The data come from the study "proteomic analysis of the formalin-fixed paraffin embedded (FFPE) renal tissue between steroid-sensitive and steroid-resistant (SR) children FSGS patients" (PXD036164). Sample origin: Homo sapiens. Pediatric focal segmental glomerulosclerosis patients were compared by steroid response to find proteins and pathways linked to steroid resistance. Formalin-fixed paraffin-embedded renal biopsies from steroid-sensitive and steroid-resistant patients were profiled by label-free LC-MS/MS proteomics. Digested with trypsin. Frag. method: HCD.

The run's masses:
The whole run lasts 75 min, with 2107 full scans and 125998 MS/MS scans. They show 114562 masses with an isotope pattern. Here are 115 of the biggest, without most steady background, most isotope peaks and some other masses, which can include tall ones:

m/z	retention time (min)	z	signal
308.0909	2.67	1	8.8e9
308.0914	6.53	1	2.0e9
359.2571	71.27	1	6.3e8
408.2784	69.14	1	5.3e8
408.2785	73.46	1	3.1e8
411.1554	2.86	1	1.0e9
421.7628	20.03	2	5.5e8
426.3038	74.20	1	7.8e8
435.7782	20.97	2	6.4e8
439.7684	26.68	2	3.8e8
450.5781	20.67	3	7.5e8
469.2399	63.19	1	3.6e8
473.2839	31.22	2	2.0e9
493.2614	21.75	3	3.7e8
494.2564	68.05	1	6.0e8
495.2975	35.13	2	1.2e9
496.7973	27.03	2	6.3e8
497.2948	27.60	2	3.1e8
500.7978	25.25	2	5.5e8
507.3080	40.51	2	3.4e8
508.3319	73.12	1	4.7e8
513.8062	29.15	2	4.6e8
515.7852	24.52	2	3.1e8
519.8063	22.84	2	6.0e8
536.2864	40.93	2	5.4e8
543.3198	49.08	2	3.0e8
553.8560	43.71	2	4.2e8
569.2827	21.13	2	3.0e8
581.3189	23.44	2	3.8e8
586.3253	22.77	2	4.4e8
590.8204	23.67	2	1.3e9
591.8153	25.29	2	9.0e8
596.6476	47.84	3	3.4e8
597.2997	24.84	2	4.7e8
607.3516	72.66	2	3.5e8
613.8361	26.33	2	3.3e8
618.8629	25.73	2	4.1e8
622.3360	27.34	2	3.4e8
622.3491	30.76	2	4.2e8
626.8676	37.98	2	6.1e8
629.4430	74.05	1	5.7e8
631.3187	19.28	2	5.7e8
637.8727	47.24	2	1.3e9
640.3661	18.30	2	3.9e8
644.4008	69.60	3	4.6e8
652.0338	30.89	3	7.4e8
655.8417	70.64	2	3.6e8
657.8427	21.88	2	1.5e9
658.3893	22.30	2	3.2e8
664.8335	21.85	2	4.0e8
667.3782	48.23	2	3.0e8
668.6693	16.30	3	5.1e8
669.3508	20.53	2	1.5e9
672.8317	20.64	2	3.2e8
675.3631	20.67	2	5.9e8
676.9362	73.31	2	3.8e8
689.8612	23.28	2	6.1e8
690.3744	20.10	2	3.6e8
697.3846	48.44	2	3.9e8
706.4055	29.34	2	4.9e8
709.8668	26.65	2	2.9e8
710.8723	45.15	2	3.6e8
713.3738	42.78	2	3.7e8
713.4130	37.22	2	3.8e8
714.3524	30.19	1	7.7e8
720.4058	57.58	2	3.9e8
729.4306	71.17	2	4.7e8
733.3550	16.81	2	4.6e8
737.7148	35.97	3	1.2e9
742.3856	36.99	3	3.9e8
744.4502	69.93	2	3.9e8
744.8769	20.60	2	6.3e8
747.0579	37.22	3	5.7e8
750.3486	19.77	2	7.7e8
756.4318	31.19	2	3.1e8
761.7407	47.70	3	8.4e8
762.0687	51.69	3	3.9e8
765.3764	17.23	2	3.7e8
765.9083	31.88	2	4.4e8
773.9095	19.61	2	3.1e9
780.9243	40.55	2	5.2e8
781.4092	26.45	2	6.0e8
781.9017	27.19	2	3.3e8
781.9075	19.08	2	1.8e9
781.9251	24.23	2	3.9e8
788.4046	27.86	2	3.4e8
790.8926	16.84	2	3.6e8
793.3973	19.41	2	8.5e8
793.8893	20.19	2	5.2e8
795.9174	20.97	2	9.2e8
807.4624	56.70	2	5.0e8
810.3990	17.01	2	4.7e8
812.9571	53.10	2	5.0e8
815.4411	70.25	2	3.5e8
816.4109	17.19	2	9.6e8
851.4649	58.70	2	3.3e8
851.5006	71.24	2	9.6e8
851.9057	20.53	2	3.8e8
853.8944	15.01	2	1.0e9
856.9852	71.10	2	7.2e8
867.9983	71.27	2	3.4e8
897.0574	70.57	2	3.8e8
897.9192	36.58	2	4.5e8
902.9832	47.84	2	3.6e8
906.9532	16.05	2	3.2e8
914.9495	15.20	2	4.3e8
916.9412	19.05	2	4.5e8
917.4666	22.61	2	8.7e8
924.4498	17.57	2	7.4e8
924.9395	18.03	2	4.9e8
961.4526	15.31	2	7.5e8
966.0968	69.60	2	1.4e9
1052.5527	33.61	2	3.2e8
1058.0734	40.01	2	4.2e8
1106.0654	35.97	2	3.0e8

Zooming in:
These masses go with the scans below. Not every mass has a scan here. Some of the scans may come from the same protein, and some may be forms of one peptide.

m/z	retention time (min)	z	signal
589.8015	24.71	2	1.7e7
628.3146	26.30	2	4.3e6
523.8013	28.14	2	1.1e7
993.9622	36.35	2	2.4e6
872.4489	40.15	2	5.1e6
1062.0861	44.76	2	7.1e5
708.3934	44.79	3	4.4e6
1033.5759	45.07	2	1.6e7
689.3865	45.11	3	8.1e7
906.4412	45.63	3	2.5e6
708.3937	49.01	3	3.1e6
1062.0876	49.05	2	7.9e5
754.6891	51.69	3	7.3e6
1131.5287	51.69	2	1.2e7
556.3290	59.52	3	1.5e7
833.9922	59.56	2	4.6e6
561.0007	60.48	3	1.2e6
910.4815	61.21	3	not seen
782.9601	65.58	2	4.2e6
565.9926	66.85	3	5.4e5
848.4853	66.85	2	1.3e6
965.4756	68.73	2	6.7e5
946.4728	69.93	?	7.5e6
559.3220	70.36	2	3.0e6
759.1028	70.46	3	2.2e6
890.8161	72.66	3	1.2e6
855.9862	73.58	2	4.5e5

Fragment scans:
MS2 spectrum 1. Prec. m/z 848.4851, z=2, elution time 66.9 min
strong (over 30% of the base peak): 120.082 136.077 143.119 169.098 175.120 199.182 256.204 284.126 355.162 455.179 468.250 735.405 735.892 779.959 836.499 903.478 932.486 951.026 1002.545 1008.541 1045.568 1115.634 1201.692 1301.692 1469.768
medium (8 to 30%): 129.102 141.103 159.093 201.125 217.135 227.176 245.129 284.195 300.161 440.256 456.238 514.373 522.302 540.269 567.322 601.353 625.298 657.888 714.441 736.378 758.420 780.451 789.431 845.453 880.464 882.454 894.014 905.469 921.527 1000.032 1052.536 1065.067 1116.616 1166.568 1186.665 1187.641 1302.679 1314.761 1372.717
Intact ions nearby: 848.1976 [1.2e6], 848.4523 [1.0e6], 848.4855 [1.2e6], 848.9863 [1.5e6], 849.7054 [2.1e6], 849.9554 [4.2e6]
What each peak is: [(1002.545, "y8+"), (903.478, "y7+"), (284.126, "internal-PAD"), (355.162, "internal-PADA"), (468.250, "internal-PADAL"), (1115.634, "y9+"), (1301.692, "y11+"), (175.120, "y1+"), (199.182, "a2+"), (789.431, "y6+"), (1186.665, "y10+"), (514.373, "y4+"), (227.176, "b2+")]
Interpretation: LLPADALVNC[Carbamidomethyl]DLLLR - high, 99%
Source protein: TBC1 domain family member 4 (TBC1D4, O60343)

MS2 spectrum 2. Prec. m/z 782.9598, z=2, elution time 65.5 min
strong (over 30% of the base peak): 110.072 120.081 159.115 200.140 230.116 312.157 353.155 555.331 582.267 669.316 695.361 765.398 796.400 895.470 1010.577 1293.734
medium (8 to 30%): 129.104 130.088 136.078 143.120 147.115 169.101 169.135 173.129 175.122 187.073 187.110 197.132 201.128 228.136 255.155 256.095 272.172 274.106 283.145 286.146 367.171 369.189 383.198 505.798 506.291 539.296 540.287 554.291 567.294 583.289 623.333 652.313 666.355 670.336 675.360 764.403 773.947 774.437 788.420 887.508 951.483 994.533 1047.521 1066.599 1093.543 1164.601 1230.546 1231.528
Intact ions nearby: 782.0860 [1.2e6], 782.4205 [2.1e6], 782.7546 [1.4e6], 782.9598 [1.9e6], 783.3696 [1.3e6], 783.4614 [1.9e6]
What each peak is: [(120.081, "imm. F"), (1010.577, "y9+"), (555.331, "b5+"), (1293.734, "b12+"), (505.798, "y9++"), (369.189, "y3-NH3+"), (773.947, "p-H2O++"), (774.437, "p-NH3++"), (175.122, "y1+"), (272.172, "y2+"), (1066.599, "b10+")]
Interpretation: [Formyl]-ILSGRPPLGFLNPR - very low, 35%
Source protein: Tripeptidyl-peptidase 1 (TPP1, O14773), if the peptide is right

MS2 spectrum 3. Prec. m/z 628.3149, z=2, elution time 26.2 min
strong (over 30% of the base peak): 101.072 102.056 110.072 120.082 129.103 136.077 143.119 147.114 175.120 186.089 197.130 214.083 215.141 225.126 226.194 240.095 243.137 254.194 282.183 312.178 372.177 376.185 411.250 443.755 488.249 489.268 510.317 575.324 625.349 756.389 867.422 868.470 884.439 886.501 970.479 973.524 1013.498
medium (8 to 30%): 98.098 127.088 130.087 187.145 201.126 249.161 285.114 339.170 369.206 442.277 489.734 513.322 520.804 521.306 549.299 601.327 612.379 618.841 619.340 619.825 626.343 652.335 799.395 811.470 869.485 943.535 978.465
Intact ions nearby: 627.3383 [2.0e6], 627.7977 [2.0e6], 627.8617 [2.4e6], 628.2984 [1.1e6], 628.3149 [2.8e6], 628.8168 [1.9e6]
What each peak is: [(175.120, "y1+"), (243.137, "b2+"), (756.389, "y6+"), (884.439, "y7+"), (625.349, "y5+"), (102.056, "a1+"), (215.141, "a2+"), (510.317, "y4+"), (372.177, "b3+"), (312.178, "y2+"), (110.072, "imm. H"), (101.072, "imm. Q"), (1013.498, "y8+"), (411.250, "y3+"), (867.422, "y7-NH3+"), (225.126, "b2-H2O+")]
Interpretation: [Formyl]-TLEQMDVVHR - fairly high, 85%
Source protein: Dipeptidase 1 (DPEP1, P16444)

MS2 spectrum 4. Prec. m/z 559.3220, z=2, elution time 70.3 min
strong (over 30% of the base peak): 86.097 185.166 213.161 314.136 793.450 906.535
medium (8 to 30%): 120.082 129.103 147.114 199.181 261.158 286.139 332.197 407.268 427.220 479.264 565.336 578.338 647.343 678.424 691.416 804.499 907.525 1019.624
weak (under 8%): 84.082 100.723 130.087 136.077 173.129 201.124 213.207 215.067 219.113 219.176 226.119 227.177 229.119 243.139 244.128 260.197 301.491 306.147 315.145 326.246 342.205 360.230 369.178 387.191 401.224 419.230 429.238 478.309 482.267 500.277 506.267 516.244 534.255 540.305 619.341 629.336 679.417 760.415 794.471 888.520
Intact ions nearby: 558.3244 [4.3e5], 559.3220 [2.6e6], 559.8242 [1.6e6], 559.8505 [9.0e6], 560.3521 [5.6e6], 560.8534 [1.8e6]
What each peak is: [(86.097, "imm. L/I"), (314.136, "b3+"), (691.416, "y6+"), (479.264, "y4+"), (578.338, "y5+"), (804.499, "y7+"), (427.220, "b4+"), (147.114, "y1+"), (286.139, "a3+"), (261.158, "y2+"), (332.197, "y3+"), (120.082, "imm. F"), (129.103, "y1-H2O+"), (215.067, "b2+"), (326.246, "internal-VLL"), (84.082, "imm. K-NH3"), (130.087, "y1-NH3+"), (540.305, "b5+"), (360.230, "internal-LVF"), (244.128, "y2-NH3+")]
Interpretation: [Formyl]-DAVLLVFANK - fairly high, 85%
Source protein: ADP-ribosylation factor 1 (ARF1, P84077) (or a close relative)

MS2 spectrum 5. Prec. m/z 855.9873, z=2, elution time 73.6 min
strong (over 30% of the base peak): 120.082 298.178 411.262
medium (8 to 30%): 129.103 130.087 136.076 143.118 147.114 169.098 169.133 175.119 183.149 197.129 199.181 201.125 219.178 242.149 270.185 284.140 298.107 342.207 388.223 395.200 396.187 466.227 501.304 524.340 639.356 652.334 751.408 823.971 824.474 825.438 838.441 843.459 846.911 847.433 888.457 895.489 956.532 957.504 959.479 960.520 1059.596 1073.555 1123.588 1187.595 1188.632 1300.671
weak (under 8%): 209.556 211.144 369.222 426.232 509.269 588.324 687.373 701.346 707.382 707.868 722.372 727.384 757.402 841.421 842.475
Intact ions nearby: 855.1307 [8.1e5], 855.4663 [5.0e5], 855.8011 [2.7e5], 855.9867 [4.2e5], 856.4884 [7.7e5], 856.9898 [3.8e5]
What each peak is: [(298.178, "b3+"), (411.262, "b4+"), (270.185, "a3+"), (1187.595, "y11+"), (129.103, "y1-H2O+"), (147.114, "y1+"), (888.457, "y8+"), (652.334, "y6+"), (959.479, "y9+"), (524.340, "b5+"), (1300.671, "y12+"), (130.087, "y1-NH3+"), (501.304, "y5-CH4SO+"), (751.408, "y7+"), (823.971, "p-CH4SO++"), (395.200, "y3+"), (466.227, "y4+"), (707.382, "y13++")]
Interpretation: [Formyl]-LGVLIDLAHVSVATM[Oxidation]K - fairly high, 90%
Source protein: Dipeptidase 1 (DPEP1, P16444)

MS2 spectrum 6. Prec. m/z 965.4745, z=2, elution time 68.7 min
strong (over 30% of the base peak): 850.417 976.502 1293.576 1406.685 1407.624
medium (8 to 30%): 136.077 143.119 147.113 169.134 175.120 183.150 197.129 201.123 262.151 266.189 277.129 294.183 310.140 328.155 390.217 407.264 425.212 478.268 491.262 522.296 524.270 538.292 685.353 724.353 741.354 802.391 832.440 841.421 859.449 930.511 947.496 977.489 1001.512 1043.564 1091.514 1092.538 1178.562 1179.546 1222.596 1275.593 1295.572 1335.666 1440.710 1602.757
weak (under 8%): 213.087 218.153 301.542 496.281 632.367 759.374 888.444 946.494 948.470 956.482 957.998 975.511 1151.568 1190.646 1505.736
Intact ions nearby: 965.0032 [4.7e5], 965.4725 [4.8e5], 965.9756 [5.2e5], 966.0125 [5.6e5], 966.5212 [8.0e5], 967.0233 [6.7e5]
What each peak is: [(850.417, "y15++"), (1293.576, "y11+"), (1406.685, "y12+"), (976.502, "y8+"), (294.183, "internal-PPV"), (425.212, "y3+"), (1178.562, "y10+"), (1602.757, "y14+"), (175.120, "y1+"), (522.296, "internal-PPVLD"), (136.077, "imm. Y"), (262.151, "y2+"), (1091.514, "y9+"), (169.134, "internal-PV-CO"), (524.270, "b5+"), (328.155, "b3+"), (538.292, "y4+"), (407.264, "internal-PPVL"), (197.129, "internal-PV"), (841.421, "y15-H2O++"), (310.140, "b3-H2O+"), (832.440, "y6+"), (1505.736, "b14+"), (496.281, "a5+"), (213.087, "b2-H2O+")]
Interpretation: [Formyl]-TTPPVLDSDGSFFLYSR - fairly high, 85%
Source protein: Immunoglobulin heavy constant gamma 4 (IGHG4, P01861)

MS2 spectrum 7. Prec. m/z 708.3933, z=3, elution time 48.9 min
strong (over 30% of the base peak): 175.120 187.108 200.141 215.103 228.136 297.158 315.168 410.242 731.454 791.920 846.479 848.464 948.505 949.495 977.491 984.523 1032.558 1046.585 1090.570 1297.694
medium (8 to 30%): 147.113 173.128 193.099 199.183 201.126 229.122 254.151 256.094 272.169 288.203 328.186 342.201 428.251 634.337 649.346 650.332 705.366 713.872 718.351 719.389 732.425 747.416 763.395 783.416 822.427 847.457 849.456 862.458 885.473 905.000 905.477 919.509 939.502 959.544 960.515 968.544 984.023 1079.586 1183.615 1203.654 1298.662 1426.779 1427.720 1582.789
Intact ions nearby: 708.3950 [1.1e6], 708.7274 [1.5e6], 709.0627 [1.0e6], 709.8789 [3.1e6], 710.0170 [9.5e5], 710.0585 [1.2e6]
What each peak is: [(200.141, "a2+"), (791.920, "y16++"), (948.505, "y19++"), (1046.585, "y10+"), (228.136, "b2+"), (848.464, "y17++"), (297.158, "b3-H2O+"), (846.479, "y8+"), (175.120, "y1+"), (410.242, "b4-H2O+"), (731.454, "y7+"), (1297.694, "y13+"), (984.523, "y20++ isotope"), (315.168, "b3+"), (959.544, "y9+"), (201.126, "internal-SL"), (705.366, "y14-NH3++"), (984.023, "y20++"), (1582.789, "y16+"), (173.128, "internal-SL-CO"), (713.872, "y14++"), (939.502, "y19-H2O++"), (649.346, "y13++"), (763.395, "y15++"), (905.000, "y18++"), (428.251, "b4+"), (288.203, "y2+")]
Interpretation: [Carbamidomethyl]-VASLIGVEGGHSIDSSLGVLR - fairly high, 85%
Source protein: Dipeptidase 1 (DPEP1, P16444)

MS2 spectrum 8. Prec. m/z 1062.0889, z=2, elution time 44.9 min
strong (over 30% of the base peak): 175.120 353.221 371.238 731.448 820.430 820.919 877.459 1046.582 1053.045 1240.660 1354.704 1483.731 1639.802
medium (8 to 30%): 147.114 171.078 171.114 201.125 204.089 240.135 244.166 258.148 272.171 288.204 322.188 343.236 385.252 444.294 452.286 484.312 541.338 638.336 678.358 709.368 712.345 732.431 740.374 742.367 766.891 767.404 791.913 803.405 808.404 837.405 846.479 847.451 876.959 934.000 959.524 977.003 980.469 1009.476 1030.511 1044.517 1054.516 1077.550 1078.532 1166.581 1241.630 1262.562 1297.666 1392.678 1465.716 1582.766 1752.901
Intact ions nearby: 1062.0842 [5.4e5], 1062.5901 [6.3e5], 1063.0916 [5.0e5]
The same neutral mass as scan 7, in a different charge state, but 4 min earlier. A modification may sit on another residue here, which would move the fragments between the two sites. The peaks in common include scan 7's y1+, y2+, y7+, y8+ and y10+.
What each peak is: [(1354.704, "y13+"), (1483.731, "y14+"), (731.448, "y7+"), (1046.582, "y10+"), (820.430, "y16++"), (175.120, "y1+"), (353.221, "b4-H2O+"), (1240.660, "y11+"), (877.459, "y17++ isotope"), (258.148, "b3+"), (846.479, "y8+"), (1077.550, "b11+"), (876.959, "y17++"), (1297.666, "y12+"), (240.135, "b3-H2O+"), (742.367, "y14++"), (171.114, "b2+"), (1752.901, "y17+"), (288.204, "y2+"), (1465.716, "y14-H2O+"), (791.913, "y15++"), (201.125, "internal-SL"), (484.312, "b5+"), (541.338, "b6+"), (444.294, "y4+"), (740.374, "b15++")]
Interpretation: VASLIGVEGGH[Carbamidomethyl]SIDSSLGVLR - fairly high, 90%
Source protein: Dipeptidase 1 (DPEP1, P16444)

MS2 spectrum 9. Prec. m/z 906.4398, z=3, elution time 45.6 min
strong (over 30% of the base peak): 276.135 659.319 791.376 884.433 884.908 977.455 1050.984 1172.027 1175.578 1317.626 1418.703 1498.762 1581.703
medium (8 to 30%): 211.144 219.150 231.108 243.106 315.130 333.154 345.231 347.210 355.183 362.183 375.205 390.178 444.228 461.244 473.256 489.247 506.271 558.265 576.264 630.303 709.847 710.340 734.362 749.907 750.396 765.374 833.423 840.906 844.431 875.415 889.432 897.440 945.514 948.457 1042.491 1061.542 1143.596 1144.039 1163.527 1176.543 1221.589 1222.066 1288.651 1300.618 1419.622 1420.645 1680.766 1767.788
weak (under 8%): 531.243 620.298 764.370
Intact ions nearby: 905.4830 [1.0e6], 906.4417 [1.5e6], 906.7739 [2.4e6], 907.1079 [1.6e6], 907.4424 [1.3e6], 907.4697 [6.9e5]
What each peak is: [(1317.626, "y11+"), (276.135, "b3+"), (884.433, "y15++"), (659.319, "y11++"), (977.455, "y16++"), (1172.027, "y20++"), (1581.703, "y13+"), (1050.984, "y17++"), (791.376, "y13++"), (945.514, "y8+"), (347.210, "a4+"), (345.231, "y3+"), (709.847, "y12++"), (840.906, "y14++"), (1163.527, "y20-NH3++"), (390.178, "internal-GGQF"), (333.154, "internal-GQF"), (375.205, "b4+"), (1300.618, "y11-NH3+"), (1221.589, "y21++"), (473.256, "y8++"), (875.415, "y15-H2O++"), (1042.491, "y17-NH3++"), (489.247, "b6+"), (461.244, "internal-VYTP"), (764.370, "b8+")]
Interpretation: AGFVGGQFWSVYTPC[Carbamidomethyl]DTQNK[Methyl]DAVR - medium, 70%; alternatively AGFVGGQFWSVYTPC[Carbamidomethyl]DTQNKD[Methyl]AVR - very low, 15%
These differ only in where the modification sits.
Source protein: Dipeptidase 1 (DPEP1, P16444)

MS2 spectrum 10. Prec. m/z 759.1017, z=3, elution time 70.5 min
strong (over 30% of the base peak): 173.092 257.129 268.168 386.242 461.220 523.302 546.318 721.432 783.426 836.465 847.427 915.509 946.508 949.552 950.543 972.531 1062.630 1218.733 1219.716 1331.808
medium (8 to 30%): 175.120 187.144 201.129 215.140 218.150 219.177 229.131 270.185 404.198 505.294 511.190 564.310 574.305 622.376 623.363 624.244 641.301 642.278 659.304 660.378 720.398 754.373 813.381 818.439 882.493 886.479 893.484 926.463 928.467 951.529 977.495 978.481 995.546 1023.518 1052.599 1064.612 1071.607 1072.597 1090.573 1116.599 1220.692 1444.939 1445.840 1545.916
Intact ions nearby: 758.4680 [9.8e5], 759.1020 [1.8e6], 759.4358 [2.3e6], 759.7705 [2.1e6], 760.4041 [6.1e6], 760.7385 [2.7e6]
What each peak is: [(386.242, "y4+"), (836.465, "y8+"), (949.552, "y9+"), (1062.630, "y10+"), (1218.733, "y11+"), (1331.808, "y12+"), (523.302, "y5+"), (268.168, "b3-H2O+"), (721.432, "y7+"), (173.092, "b2+"), (187.144, "internal-TI-CO"), (622.376, "y6+"), (720.398, "b14++"), (995.546, "y19++"), (641.301, "b7-H2O+"), (1545.916, "y14+"), (642.278, "b7-NH3+"), (818.439, "y8-H2O+"), (813.381, "b9-H2O+"), (218.150, "y2+"), (926.463, "b10-H2O+"), (659.304, "b7+"), (215.140, "internal-TI")]
Interpretation: ATISNDGATILK[Formyl]LLDVVHPAAK - fairly high, 90%
Source protein: T-complex protein 1 subunit eta (CCT7, Q99832)

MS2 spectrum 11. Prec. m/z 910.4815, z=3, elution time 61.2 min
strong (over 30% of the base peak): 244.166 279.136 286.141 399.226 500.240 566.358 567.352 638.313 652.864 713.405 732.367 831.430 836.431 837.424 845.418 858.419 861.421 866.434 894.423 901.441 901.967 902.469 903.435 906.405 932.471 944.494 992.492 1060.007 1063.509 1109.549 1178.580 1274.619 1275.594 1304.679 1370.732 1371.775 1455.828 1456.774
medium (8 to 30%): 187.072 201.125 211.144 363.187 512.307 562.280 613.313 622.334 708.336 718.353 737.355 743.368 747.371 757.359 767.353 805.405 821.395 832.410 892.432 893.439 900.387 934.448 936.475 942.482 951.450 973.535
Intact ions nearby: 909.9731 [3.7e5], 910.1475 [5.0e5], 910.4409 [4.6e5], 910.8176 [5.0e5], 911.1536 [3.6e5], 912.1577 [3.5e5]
What each peak is: no assignments
Interpretation: unassigned

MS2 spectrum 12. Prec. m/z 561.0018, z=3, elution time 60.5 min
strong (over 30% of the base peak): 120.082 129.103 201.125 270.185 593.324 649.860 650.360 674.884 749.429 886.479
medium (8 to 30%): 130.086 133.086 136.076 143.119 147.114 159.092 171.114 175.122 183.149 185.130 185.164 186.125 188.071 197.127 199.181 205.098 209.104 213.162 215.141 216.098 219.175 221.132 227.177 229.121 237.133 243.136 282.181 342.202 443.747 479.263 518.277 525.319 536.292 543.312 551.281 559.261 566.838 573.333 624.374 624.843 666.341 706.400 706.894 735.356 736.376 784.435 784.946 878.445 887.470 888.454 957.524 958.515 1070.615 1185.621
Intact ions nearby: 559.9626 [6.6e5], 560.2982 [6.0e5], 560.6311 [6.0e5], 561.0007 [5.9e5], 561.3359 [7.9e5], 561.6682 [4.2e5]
What each peak is: no assignments
Interpretation: unassigned

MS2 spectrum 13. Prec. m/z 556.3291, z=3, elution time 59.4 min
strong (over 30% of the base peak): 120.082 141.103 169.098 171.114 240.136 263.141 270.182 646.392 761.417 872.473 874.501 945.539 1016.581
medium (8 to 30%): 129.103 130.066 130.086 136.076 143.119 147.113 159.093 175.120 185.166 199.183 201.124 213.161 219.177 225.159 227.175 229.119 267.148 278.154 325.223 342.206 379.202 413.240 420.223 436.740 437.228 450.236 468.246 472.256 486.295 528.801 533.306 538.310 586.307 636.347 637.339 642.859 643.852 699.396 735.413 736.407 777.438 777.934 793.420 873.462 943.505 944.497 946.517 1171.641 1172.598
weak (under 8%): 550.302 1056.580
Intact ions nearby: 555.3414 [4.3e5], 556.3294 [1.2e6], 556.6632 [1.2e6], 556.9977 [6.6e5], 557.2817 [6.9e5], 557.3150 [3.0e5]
What each peak is: [(270.182, "b3+"), (872.473, "y8+"), (171.114, "b2+"), (699.396, "y13++"), (642.859, "y12++"), (943.505, "y9+"), (147.113, "y1+"), (342.206, "internal-LID"), (129.103, "y1-H2O+"), (636.347, "y6+"), (735.413, "y7+"), (143.119, "a2+"), (586.307, "y11++"), (436.740, "y8++"), (450.236, "y4+"), (278.154, "y2+"), (472.256, "y9++"), (777.934, "y15++ isotope"), (130.086, "y1-NH3+"), (379.202, "y3+"), (777.438, "y15++"), (528.801, "y10++"), (413.240, "internal-IDLA"), (1056.580, "y10+")]
Interpretation: LGVLIDLAHVSVATMK - high, 99%
Source protein: Dipeptidase 1 (DPEP1, P16444)

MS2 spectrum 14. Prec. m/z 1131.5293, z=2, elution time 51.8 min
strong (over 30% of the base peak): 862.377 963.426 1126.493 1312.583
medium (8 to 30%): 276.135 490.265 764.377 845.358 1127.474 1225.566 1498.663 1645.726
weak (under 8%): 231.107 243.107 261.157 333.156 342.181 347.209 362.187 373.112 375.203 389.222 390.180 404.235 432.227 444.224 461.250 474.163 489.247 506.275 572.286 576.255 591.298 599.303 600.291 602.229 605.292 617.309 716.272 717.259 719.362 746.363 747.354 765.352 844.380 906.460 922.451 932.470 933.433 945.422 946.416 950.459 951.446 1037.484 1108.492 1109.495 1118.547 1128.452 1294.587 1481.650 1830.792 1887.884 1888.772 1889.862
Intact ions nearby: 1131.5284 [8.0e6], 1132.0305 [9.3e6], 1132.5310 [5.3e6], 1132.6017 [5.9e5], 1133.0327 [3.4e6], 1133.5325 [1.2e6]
What each peak is: [(862.377, "y7+"), (1126.493, "y9+"), (963.426, "y8+"), (1312.583, "y11+"), (1498.663, "y12+"), (276.135, "b3+"), (490.265, "y4+"), (1225.566, "y10+"), (1645.726, "y13+"), (845.358, "y7-NH3+"), (764.377, "b8+"), (347.209, "a4+"), (617.309, "b7+"), (950.459, "b9+"), (390.180, "internal-GGQF"), (605.292, "y5+"), (747.354, "b8-NH3+"), (375.203, "b4+"), (602.229, "internal-PC[Carbamidomethyl]DTQ"), (489.247, "b6+"), (716.272, "internal-PC[Carbamidomethyl]DTQN"), (746.363, "b8-H2O+"), (333.156, "internal-GQF"), (261.157, "y2+"), (1109.495, "y9-H2O+ isotope"), (1118.547, "b11-H2O+"), (1108.492, "y9-H2O+"), (1294.587, "y11-H2O+"), (461.250, "a6+"), (342.181, "internal-VGGQ"), (933.433, "b9-NH3+"), (1037.484, "b10+"), (389.222, "y3+"), (599.303, "b7-H2O+"), (1481.650, "y12-NH3+"), (945.422, "y8-H2O+"), (432.227, "b5+")]
Interpretation: AGFVGGQFWSVYTPC[Carbamidomethyl]DTQNK - high, 99%
Source protein: Dipeptidase 1 (DPEP1, P16444)

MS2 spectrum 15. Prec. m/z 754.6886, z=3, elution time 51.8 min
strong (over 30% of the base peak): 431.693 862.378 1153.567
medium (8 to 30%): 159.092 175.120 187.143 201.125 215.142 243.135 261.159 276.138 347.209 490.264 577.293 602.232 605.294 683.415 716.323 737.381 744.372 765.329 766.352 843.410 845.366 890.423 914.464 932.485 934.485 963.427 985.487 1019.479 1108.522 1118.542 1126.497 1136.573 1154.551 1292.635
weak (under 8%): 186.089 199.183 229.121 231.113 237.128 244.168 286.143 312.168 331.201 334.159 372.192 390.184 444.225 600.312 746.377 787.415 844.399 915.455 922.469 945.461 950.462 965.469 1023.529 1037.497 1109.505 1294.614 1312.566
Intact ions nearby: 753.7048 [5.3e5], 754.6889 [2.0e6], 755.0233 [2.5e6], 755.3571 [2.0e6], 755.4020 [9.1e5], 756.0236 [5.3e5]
Same neutral mass as scan 14, at another charge and at about the same time. The peaks in common include that scan's b9+, b10+, y2+, y4+, y5+, y7+, y8+ and y9+.
What each peak is: [(862.378, "y7+"), (431.693, "y7++"), (963.427, "y8+"), (276.138, "b3+"), (1126.497, "y9+"), (765.329, "y6+"), (1019.479, "b10-H2O+"), (159.092, "imm. W"), (490.264, "y4+"), (605.294, "y5+"), (845.366, "y7-NH3+"), (261.159, "y2+"), (1136.573, "b11+"), (1118.542, "b11-H2O+"), (602.232, "internal-PC[Carbamidomethyl]DTQ"), (1037.497, "b10+"), (237.128, "y4-NH3++"), (922.469, "a9+"), (746.377, "b8-H2O+"), (334.159, "internal-FW"), (390.184, "internal-GGQF"), (372.192, "y3-NH3+"), (186.089, "internal-GQ"), (950.462, "b9+")]
Interpretation: AGFVGGQFWSVYTPC[Carbamidomethyl]DTQNK - high, 99%
Source protein: Dipeptidase 1 (DPEP1, P16444)

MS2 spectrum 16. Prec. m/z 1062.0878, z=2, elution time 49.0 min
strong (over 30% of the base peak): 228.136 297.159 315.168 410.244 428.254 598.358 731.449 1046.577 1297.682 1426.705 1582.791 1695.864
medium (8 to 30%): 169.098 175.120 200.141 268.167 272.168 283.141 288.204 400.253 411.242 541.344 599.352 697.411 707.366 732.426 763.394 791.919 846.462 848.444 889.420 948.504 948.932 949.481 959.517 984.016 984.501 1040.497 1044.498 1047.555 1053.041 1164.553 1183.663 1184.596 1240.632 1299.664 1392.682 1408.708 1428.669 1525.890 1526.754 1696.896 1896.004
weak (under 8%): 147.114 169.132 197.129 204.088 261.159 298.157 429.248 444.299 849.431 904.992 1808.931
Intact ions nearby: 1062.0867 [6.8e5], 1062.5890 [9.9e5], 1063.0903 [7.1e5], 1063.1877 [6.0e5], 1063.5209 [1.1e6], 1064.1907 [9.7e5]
Same precursor as scan 8, but 4 min later. A modification may sit on another residue here, which would move the fragments between the two sites. Shared peaks include that scan's y1+, y2+, y4+, y7+, y8+ and y10+.
What each peak is: [(1582.791, "y16+"), (410.244, "b4-H2O+"), (1426.705, "y14+"), (1297.682, "y13+"), (297.159, "b3-H2O+"), (315.168, "b3+"), (731.449, "y7+"), (428.254, "b4+"), (228.136, "b2+"), (1046.577, "y10+"), (598.358, "b6+"), (175.120, "y1+"), (791.919, "y16++"), (200.141, "a2+"), (948.504, "y19++"), (846.462, "y8+"), (848.444, "y17++"), (541.344, "b5+"), (1183.663, "y11+"), (288.204, "y2+"), (984.016, "y20++"), (1896.004, "y19+"), (400.253, "a4+"), (1408.708, "y14-H2O+"), (763.394, "y15++"), (697.411, "b7+"), (444.299, "y4+"), (904.992, "y18++")]
Interpretation: [Carbamidomethyl]-VASLIGVEGGHSIDSSLGVLR - fairly high, 90%
Source protein: Dipeptidase 1 (DPEP1, P16444)

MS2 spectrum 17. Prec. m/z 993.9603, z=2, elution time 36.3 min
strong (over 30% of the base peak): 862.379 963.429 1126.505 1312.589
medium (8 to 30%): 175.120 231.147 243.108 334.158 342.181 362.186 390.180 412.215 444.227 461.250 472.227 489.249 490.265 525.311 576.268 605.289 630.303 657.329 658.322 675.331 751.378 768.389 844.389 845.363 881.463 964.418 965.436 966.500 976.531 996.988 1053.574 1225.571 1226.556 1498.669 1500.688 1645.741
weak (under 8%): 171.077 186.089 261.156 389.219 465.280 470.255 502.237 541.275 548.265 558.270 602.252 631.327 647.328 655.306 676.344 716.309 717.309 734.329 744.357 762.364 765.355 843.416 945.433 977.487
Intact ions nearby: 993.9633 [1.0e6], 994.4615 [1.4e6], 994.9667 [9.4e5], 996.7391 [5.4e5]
Relative to scan 15, the neutral mass is about 275.14 Da lighter. Recurring here: scan 15's y2+, y4+, y5+, y7+, y8+ and y9+. Shifted by that mass: that scan's b9+ to 675.331 (b6+ here), b10+ to 762.364 (b7+ here).
What each peak is: [(862.379, "y7+"), (1126.505, "y9+"), (1312.589, "y11+"), (963.429, "y8+"), (1498.669, "y12+"), (490.265, "y4+"), (1225.571, "y10+"), (342.181, "b4+"), (390.180, "internal-GGQF"), (845.363, "y7-NH3+"), (675.331, "b6+"), (605.289, "y5+"), (489.249, "b5+"), (657.329, "b6-H2O+"), (844.389, "b8-NH3+"), (334.158, "internal-FW"), (1645.741, "y13+"), (472.227, "b5-NH3+"), (186.089, "internal-GQ"), (843.416, "b8-H2O+"), (261.156, "y2+"), (762.364, "b7+"), (945.433, "y8-H2O+"), (744.357, "b7-H2O+"), (389.219, "y3+")]
Interpretation: VGGQFWSVYTPC[Carbamidomethyl]DTQNK - high, 99%
Source protein: Dipeptidase 1 (DPEP1, P16444)

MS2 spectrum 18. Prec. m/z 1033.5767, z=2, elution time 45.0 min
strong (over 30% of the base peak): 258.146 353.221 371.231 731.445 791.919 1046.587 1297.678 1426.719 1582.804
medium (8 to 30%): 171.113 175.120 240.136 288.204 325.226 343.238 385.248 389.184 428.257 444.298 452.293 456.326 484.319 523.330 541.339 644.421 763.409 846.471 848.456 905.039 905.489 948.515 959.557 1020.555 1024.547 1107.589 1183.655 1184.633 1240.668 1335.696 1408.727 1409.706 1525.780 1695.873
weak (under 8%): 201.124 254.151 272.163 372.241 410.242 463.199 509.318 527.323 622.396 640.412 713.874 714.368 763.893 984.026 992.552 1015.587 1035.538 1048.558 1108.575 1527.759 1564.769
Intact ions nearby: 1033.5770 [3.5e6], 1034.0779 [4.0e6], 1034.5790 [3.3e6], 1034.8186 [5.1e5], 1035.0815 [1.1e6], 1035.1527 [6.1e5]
Against scan 7, the neutral mass is about 57.02 Da lighter. Recurring here: scan 7's y13+, y14++, y15++, y16+, y16++, y17++, y19++ and y20++. Shifted by that mass: that scan's b2+ to 171.113, b3+ to 258.146, b4+ to 371.231.
What each peak is: [(1582.804, "y16+"), (1426.719, "y14+"), (1297.678, "y13+"), (731.445, "y7+"), (791.919, "y16++"), (353.221, "b4-H2O+"), (1046.587, "y10+"), (371.231, "b4+"), (258.146, "b3+"), (848.456, "y17++"), (1183.655, "y11+"), (1024.547, "p-H2O++"), (846.471, "y8+"), (1240.668, "y12+"), (1695.873, "y17+"), (1525.780, "y15+"), (175.120, "y1+"), (240.136, "b3-H2O+"), (948.515, "y19++"), (343.238, "a4+"), (541.339, "b6+"), (959.557, "y9+"), (385.248, "internal-ASLI"), (1020.555, "b11+"), (444.298, "y4+"), (523.330, "b6-H2O+"), (1335.696, "b14+"), (171.113, "b2+"), (288.204, "y2+"), (763.409, "y15++"), (484.319, "b5+"), (1408.727, "y14-H2O+"), (1107.589, "b12+"), (644.421, "y6+"), (1409.706, "y14-NH3+"), (992.552, "a11+"), (713.874, "y14++"), (622.396, "b7-H2O+"), (272.163, "internal-ASL"), (640.412, "b7+"), (984.026, "y20++"), (254.151, "internal-ASL-H2O"), (201.124, "internal-SL")]
Interpretation: VASLIGVEGGHSIDSSLGVLR - high, 99%
Source protein: Dipeptidase 1 (DPEP1, P16444)

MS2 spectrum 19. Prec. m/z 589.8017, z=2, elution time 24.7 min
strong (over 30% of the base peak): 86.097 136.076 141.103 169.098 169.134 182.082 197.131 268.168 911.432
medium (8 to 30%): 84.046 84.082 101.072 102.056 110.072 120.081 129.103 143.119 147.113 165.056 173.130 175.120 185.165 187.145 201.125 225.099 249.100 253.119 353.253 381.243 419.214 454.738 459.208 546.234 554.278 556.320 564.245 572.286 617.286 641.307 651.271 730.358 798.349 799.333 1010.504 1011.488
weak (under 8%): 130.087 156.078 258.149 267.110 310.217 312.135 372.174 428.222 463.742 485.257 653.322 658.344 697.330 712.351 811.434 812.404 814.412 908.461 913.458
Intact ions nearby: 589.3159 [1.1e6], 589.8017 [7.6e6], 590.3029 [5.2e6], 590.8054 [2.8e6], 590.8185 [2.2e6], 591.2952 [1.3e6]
What each peak is: [(169.098, "b2+"), (86.097, "imm. L/I"), (141.103, "a2+"), (169.134, "internal-PV-CO"), (268.168, "b3+"), (136.076, "imm. Y"), (197.131, "internal-PV"), (182.082, "y1+"), (911.432, "y8+"), (120.081, "imm. F"), (110.072, "imm. H"), (798.349, "y7+"), (564.245, "y5+"), (651.271, "y6+"), (1010.504, "y9+"), (225.099, "internal-SH"), (554.278, "y10++"), (253.119, "y2+"), (454.738, "b9-H2O++"), (546.234, "y5-H2O+"), (381.243, "b4+"), (485.257, "internal-IFSH"), (310.217, "internal-PVI"), (908.461, "b9-H2O+"), (463.742, "b9++")]
Interpretation: APVIFSHSSAY - high, 99%
Source protein: Dipeptidase 1 (DPEP1, P16444)

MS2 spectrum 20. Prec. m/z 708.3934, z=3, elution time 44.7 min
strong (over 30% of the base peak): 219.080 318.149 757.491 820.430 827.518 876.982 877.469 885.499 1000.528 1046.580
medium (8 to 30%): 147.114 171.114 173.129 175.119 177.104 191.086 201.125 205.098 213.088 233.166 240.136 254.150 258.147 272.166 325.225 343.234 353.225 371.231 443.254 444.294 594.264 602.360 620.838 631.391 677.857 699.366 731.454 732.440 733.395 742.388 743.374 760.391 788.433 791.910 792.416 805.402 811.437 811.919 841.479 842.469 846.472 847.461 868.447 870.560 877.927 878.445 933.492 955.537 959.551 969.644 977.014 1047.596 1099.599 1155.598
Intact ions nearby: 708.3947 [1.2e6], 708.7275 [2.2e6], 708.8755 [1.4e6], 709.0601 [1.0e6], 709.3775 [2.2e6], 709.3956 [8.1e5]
The same precursor as scan 7, but 4 min earlier. A modification may sit on another residue here, which would move the fragments between the two sites. Recurring here: that scan's y1+, y7+, y8+, y9+ and y10+.
What each peak is: [(820.430, "y16++"), (876.982, "y17++"), (1046.580, "y10+"), (240.136, "b3-H2O+"), (171.114, "b2+"), (175.119, "y1+"), (742.388, "y14++"), (258.147, "b3+"), (353.225, "b4-H2O+"), (731.454, "y7+"), (677.857, "y13++"), (846.472, "y8+"), (371.231, "b4+"), (792.416, "y15++ isotope"), (977.014, "y19++"), (620.838, "y11++"), (959.551, "y9+"), (791.910, "y15++"), (343.234, "a4+"), (868.447, "y17-NH3++"), (933.492, "y18++"), (811.919, "y16-NH3++"), (444.294, "y4+")]
Interpretation: VASLIGVEGGH[Carbamidomethyl]SIDSSLGVLR - medium, 75%
Source protein: Dipeptidase 1 (DPEP1, P16444), if the peptide is right

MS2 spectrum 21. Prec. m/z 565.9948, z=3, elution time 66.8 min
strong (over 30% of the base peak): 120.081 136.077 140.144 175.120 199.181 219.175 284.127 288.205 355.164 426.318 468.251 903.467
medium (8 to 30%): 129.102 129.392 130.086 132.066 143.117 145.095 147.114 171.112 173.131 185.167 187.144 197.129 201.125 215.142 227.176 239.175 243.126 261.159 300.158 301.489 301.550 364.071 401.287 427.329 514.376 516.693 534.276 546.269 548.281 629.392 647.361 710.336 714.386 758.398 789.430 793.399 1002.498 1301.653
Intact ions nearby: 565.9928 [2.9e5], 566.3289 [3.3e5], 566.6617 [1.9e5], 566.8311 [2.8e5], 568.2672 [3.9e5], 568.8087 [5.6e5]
Same neutral mass as scan 1, in a different charge state and at about the same time. The peaks in common include scan 1's b2+, y1+, y4+, y6+ and y7+.
What each peak is: [(199.181, "a2+"), (175.120, "y1+"), (284.127, "internal-PAD"), (355.164, "internal-PADA"), (903.467, "y7+"), (288.205, "y2+"), (789.430, "y6+"), (227.176, "b2+"), (514.376, "y4+"), (629.392, "y5+"), (401.287, "y3+"), (300.158, "internal-DAL")]
Interpretation: LLPADALVNC[Carbamidomethyl]DLLLR - high, 99%
Source protein: TBC1 domain family member 4 (TBC1D4, O60343)

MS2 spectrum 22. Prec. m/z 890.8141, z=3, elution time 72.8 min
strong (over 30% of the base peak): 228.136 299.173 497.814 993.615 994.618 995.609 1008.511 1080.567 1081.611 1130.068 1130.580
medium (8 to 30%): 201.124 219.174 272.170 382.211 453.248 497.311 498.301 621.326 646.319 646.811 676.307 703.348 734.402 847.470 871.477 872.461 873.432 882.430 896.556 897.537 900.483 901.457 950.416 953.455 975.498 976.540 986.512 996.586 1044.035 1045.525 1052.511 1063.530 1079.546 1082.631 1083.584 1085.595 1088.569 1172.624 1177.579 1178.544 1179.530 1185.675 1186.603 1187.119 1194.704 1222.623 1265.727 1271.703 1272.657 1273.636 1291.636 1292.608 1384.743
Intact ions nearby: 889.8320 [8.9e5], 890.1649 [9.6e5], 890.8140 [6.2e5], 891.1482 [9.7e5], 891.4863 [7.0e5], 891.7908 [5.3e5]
What each peak is: [(299.173, "b3+"), (1130.580, "y21++ isotope"), (228.136, "b2+"), (1130.068, "y21++"), (1008.511, "y18++"), (1079.546, "y20++"), (1044.035, "y19++"), (1271.703, "y11+"), (1172.624, "y10+"), (272.170, "y2+"), (986.512, "y8+"), (900.483, "y16++"), (1085.595, "y9+")]
Interpretation: INALTAASEAAC[Carbamidomethyl]LIVSVDETIK[Methyl]NPR - low, 50%; alternatively INALTAASEAAC[Carbamidomethyl]LIVSVDE[Methyl]TIKNPR - very low, 20%; alternatively INALTAASEAAC[Carbamidomethyl]LIVSVD[Methyl]ETIKNPR - very low, 15%
These differ only in where the modification sits.
Source protein: T-complex protein 1 subunit eta (CCT7, Q99832)

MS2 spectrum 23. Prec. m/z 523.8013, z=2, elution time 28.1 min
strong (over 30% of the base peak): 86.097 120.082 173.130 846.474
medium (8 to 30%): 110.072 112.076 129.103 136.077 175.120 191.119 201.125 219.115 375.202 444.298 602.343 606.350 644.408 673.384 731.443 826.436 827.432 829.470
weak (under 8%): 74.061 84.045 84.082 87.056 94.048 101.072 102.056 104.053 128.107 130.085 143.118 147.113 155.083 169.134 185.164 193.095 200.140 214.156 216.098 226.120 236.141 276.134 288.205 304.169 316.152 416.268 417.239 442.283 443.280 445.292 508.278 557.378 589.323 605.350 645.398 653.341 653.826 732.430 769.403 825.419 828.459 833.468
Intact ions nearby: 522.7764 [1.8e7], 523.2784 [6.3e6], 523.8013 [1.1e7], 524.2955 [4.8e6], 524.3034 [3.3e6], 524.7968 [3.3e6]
Compared with scan 18, the neutral mass is about 1019.55 Da lighter. Recurring here: that scan's y1+, y2+, y4+, y6+, y7+ and y8+. Shifted by that mass: scan 18's b14+ to 316.152 (b3+ here).
What each peak is: [(173.130, "a2+"), (846.474, "y8+"), (86.097, "imm. L/I"), (201.125, "b2+"), (731.443, "y7+"), (175.120, "y1+"), (444.298, "y4+"), (644.408, "y6+"), (828.459, "y8-H2O+"), (557.378, "y5+"), (316.152, "b3+"), (288.205, "y2+")]
Interpretation: SIDSSLGVLR - high, 99%
Source protein: Dipeptidase 1 (DPEP1, P16444)

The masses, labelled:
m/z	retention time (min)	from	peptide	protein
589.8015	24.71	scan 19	APVIFSHSSAY	DPEP1
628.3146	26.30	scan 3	[Formyl]-TLEQMDVVHR	DPEP1
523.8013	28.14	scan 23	SIDSSLGVLR	DPEP1
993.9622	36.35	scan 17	VGGQFWSVYTPC[Carbamidomethyl]DTQNK	DPEP1
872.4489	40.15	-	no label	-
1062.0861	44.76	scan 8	VASLIGVEGGH[Carbamidomethyl]SIDSSLGVLR	DPEP1
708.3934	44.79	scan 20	VASLIGVEGGH[Carbamidomethyl]SIDSSLGVLR (uncertain)	DPEP1, if the peptide is right
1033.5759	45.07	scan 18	VASLIGVEGGHSIDSSLGVLR	DPEP1
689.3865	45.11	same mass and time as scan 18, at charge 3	VASLIGVEGGHSIDSSLGVLR	DPEP1
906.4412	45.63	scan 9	AGFVGGQFWSVYTPC[Carbamidomethyl]DTQNK[Methyl]DAVR (site uncertain)	DPEP1
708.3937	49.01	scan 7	[Carbamidomethyl]-VASLIGVEGGHSIDSSLGVLR	DPEP1
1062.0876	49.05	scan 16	[Carbamidomethyl]-VASLIGVEGGHSIDSSLGVLR	DPEP1
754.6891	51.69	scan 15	AGFVGGQFWSVYTPC[Carbamidomethyl]DTQNK	DPEP1
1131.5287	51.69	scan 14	AGFVGGQFWSVYTPC[Carbamidomethyl]DTQNK	DPEP1
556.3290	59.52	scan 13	LGVLIDLAHVSVATMK	DPEP1
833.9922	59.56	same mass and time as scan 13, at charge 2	LGVLIDLAHVSVATMK	DPEP1
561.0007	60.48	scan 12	no label	-
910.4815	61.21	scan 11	no label	-
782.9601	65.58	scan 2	[Formyl]-ILSGRPPLGFLNPR (only a guess)	TPP1, if the peptide is right
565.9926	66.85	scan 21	LLPADALVNC[Carbamidomethyl]DLLLR	TBC1D4
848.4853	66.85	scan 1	LLPADALVNC[Carbamidomethyl]DLLLR	TBC1D4
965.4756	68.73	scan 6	[Formyl]-TTPPVLDSDGSFFLYSR	IGHG4
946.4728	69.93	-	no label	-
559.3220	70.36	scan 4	[Formyl]-DAVLLVFANK	ARF1 (or a close relative)
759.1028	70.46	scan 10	ATISNDGATILK[Formyl]LLDVVHPAAK	CCT7
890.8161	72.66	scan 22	INALTAASEAAC[Carbamidomethyl]LIVSVDETIK[Methyl]NPR (site uncertain)	CCT7
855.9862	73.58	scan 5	[Formyl]-LGVLIDLAHVSVATM[Oxidation]K	DPEP1

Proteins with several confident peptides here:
- Scans 3, 5, 7, 8, 9, 13, 14, 15, 16, 17, 18, 19 and 23: 8 peptides of Dipeptidase 1 (DPEP1, P16444). These scans cover residues 73-96, 98-107, 134-154, 206-221 and 229-239 of its 411 residues. Scan 20 may belong here too.
- Scans 10 and 22: 2 peptides of T-complex protein 1 subunit eta (CCT7, Q99832). These scans cover residues 56-77 and 500-524 of its 543 residues.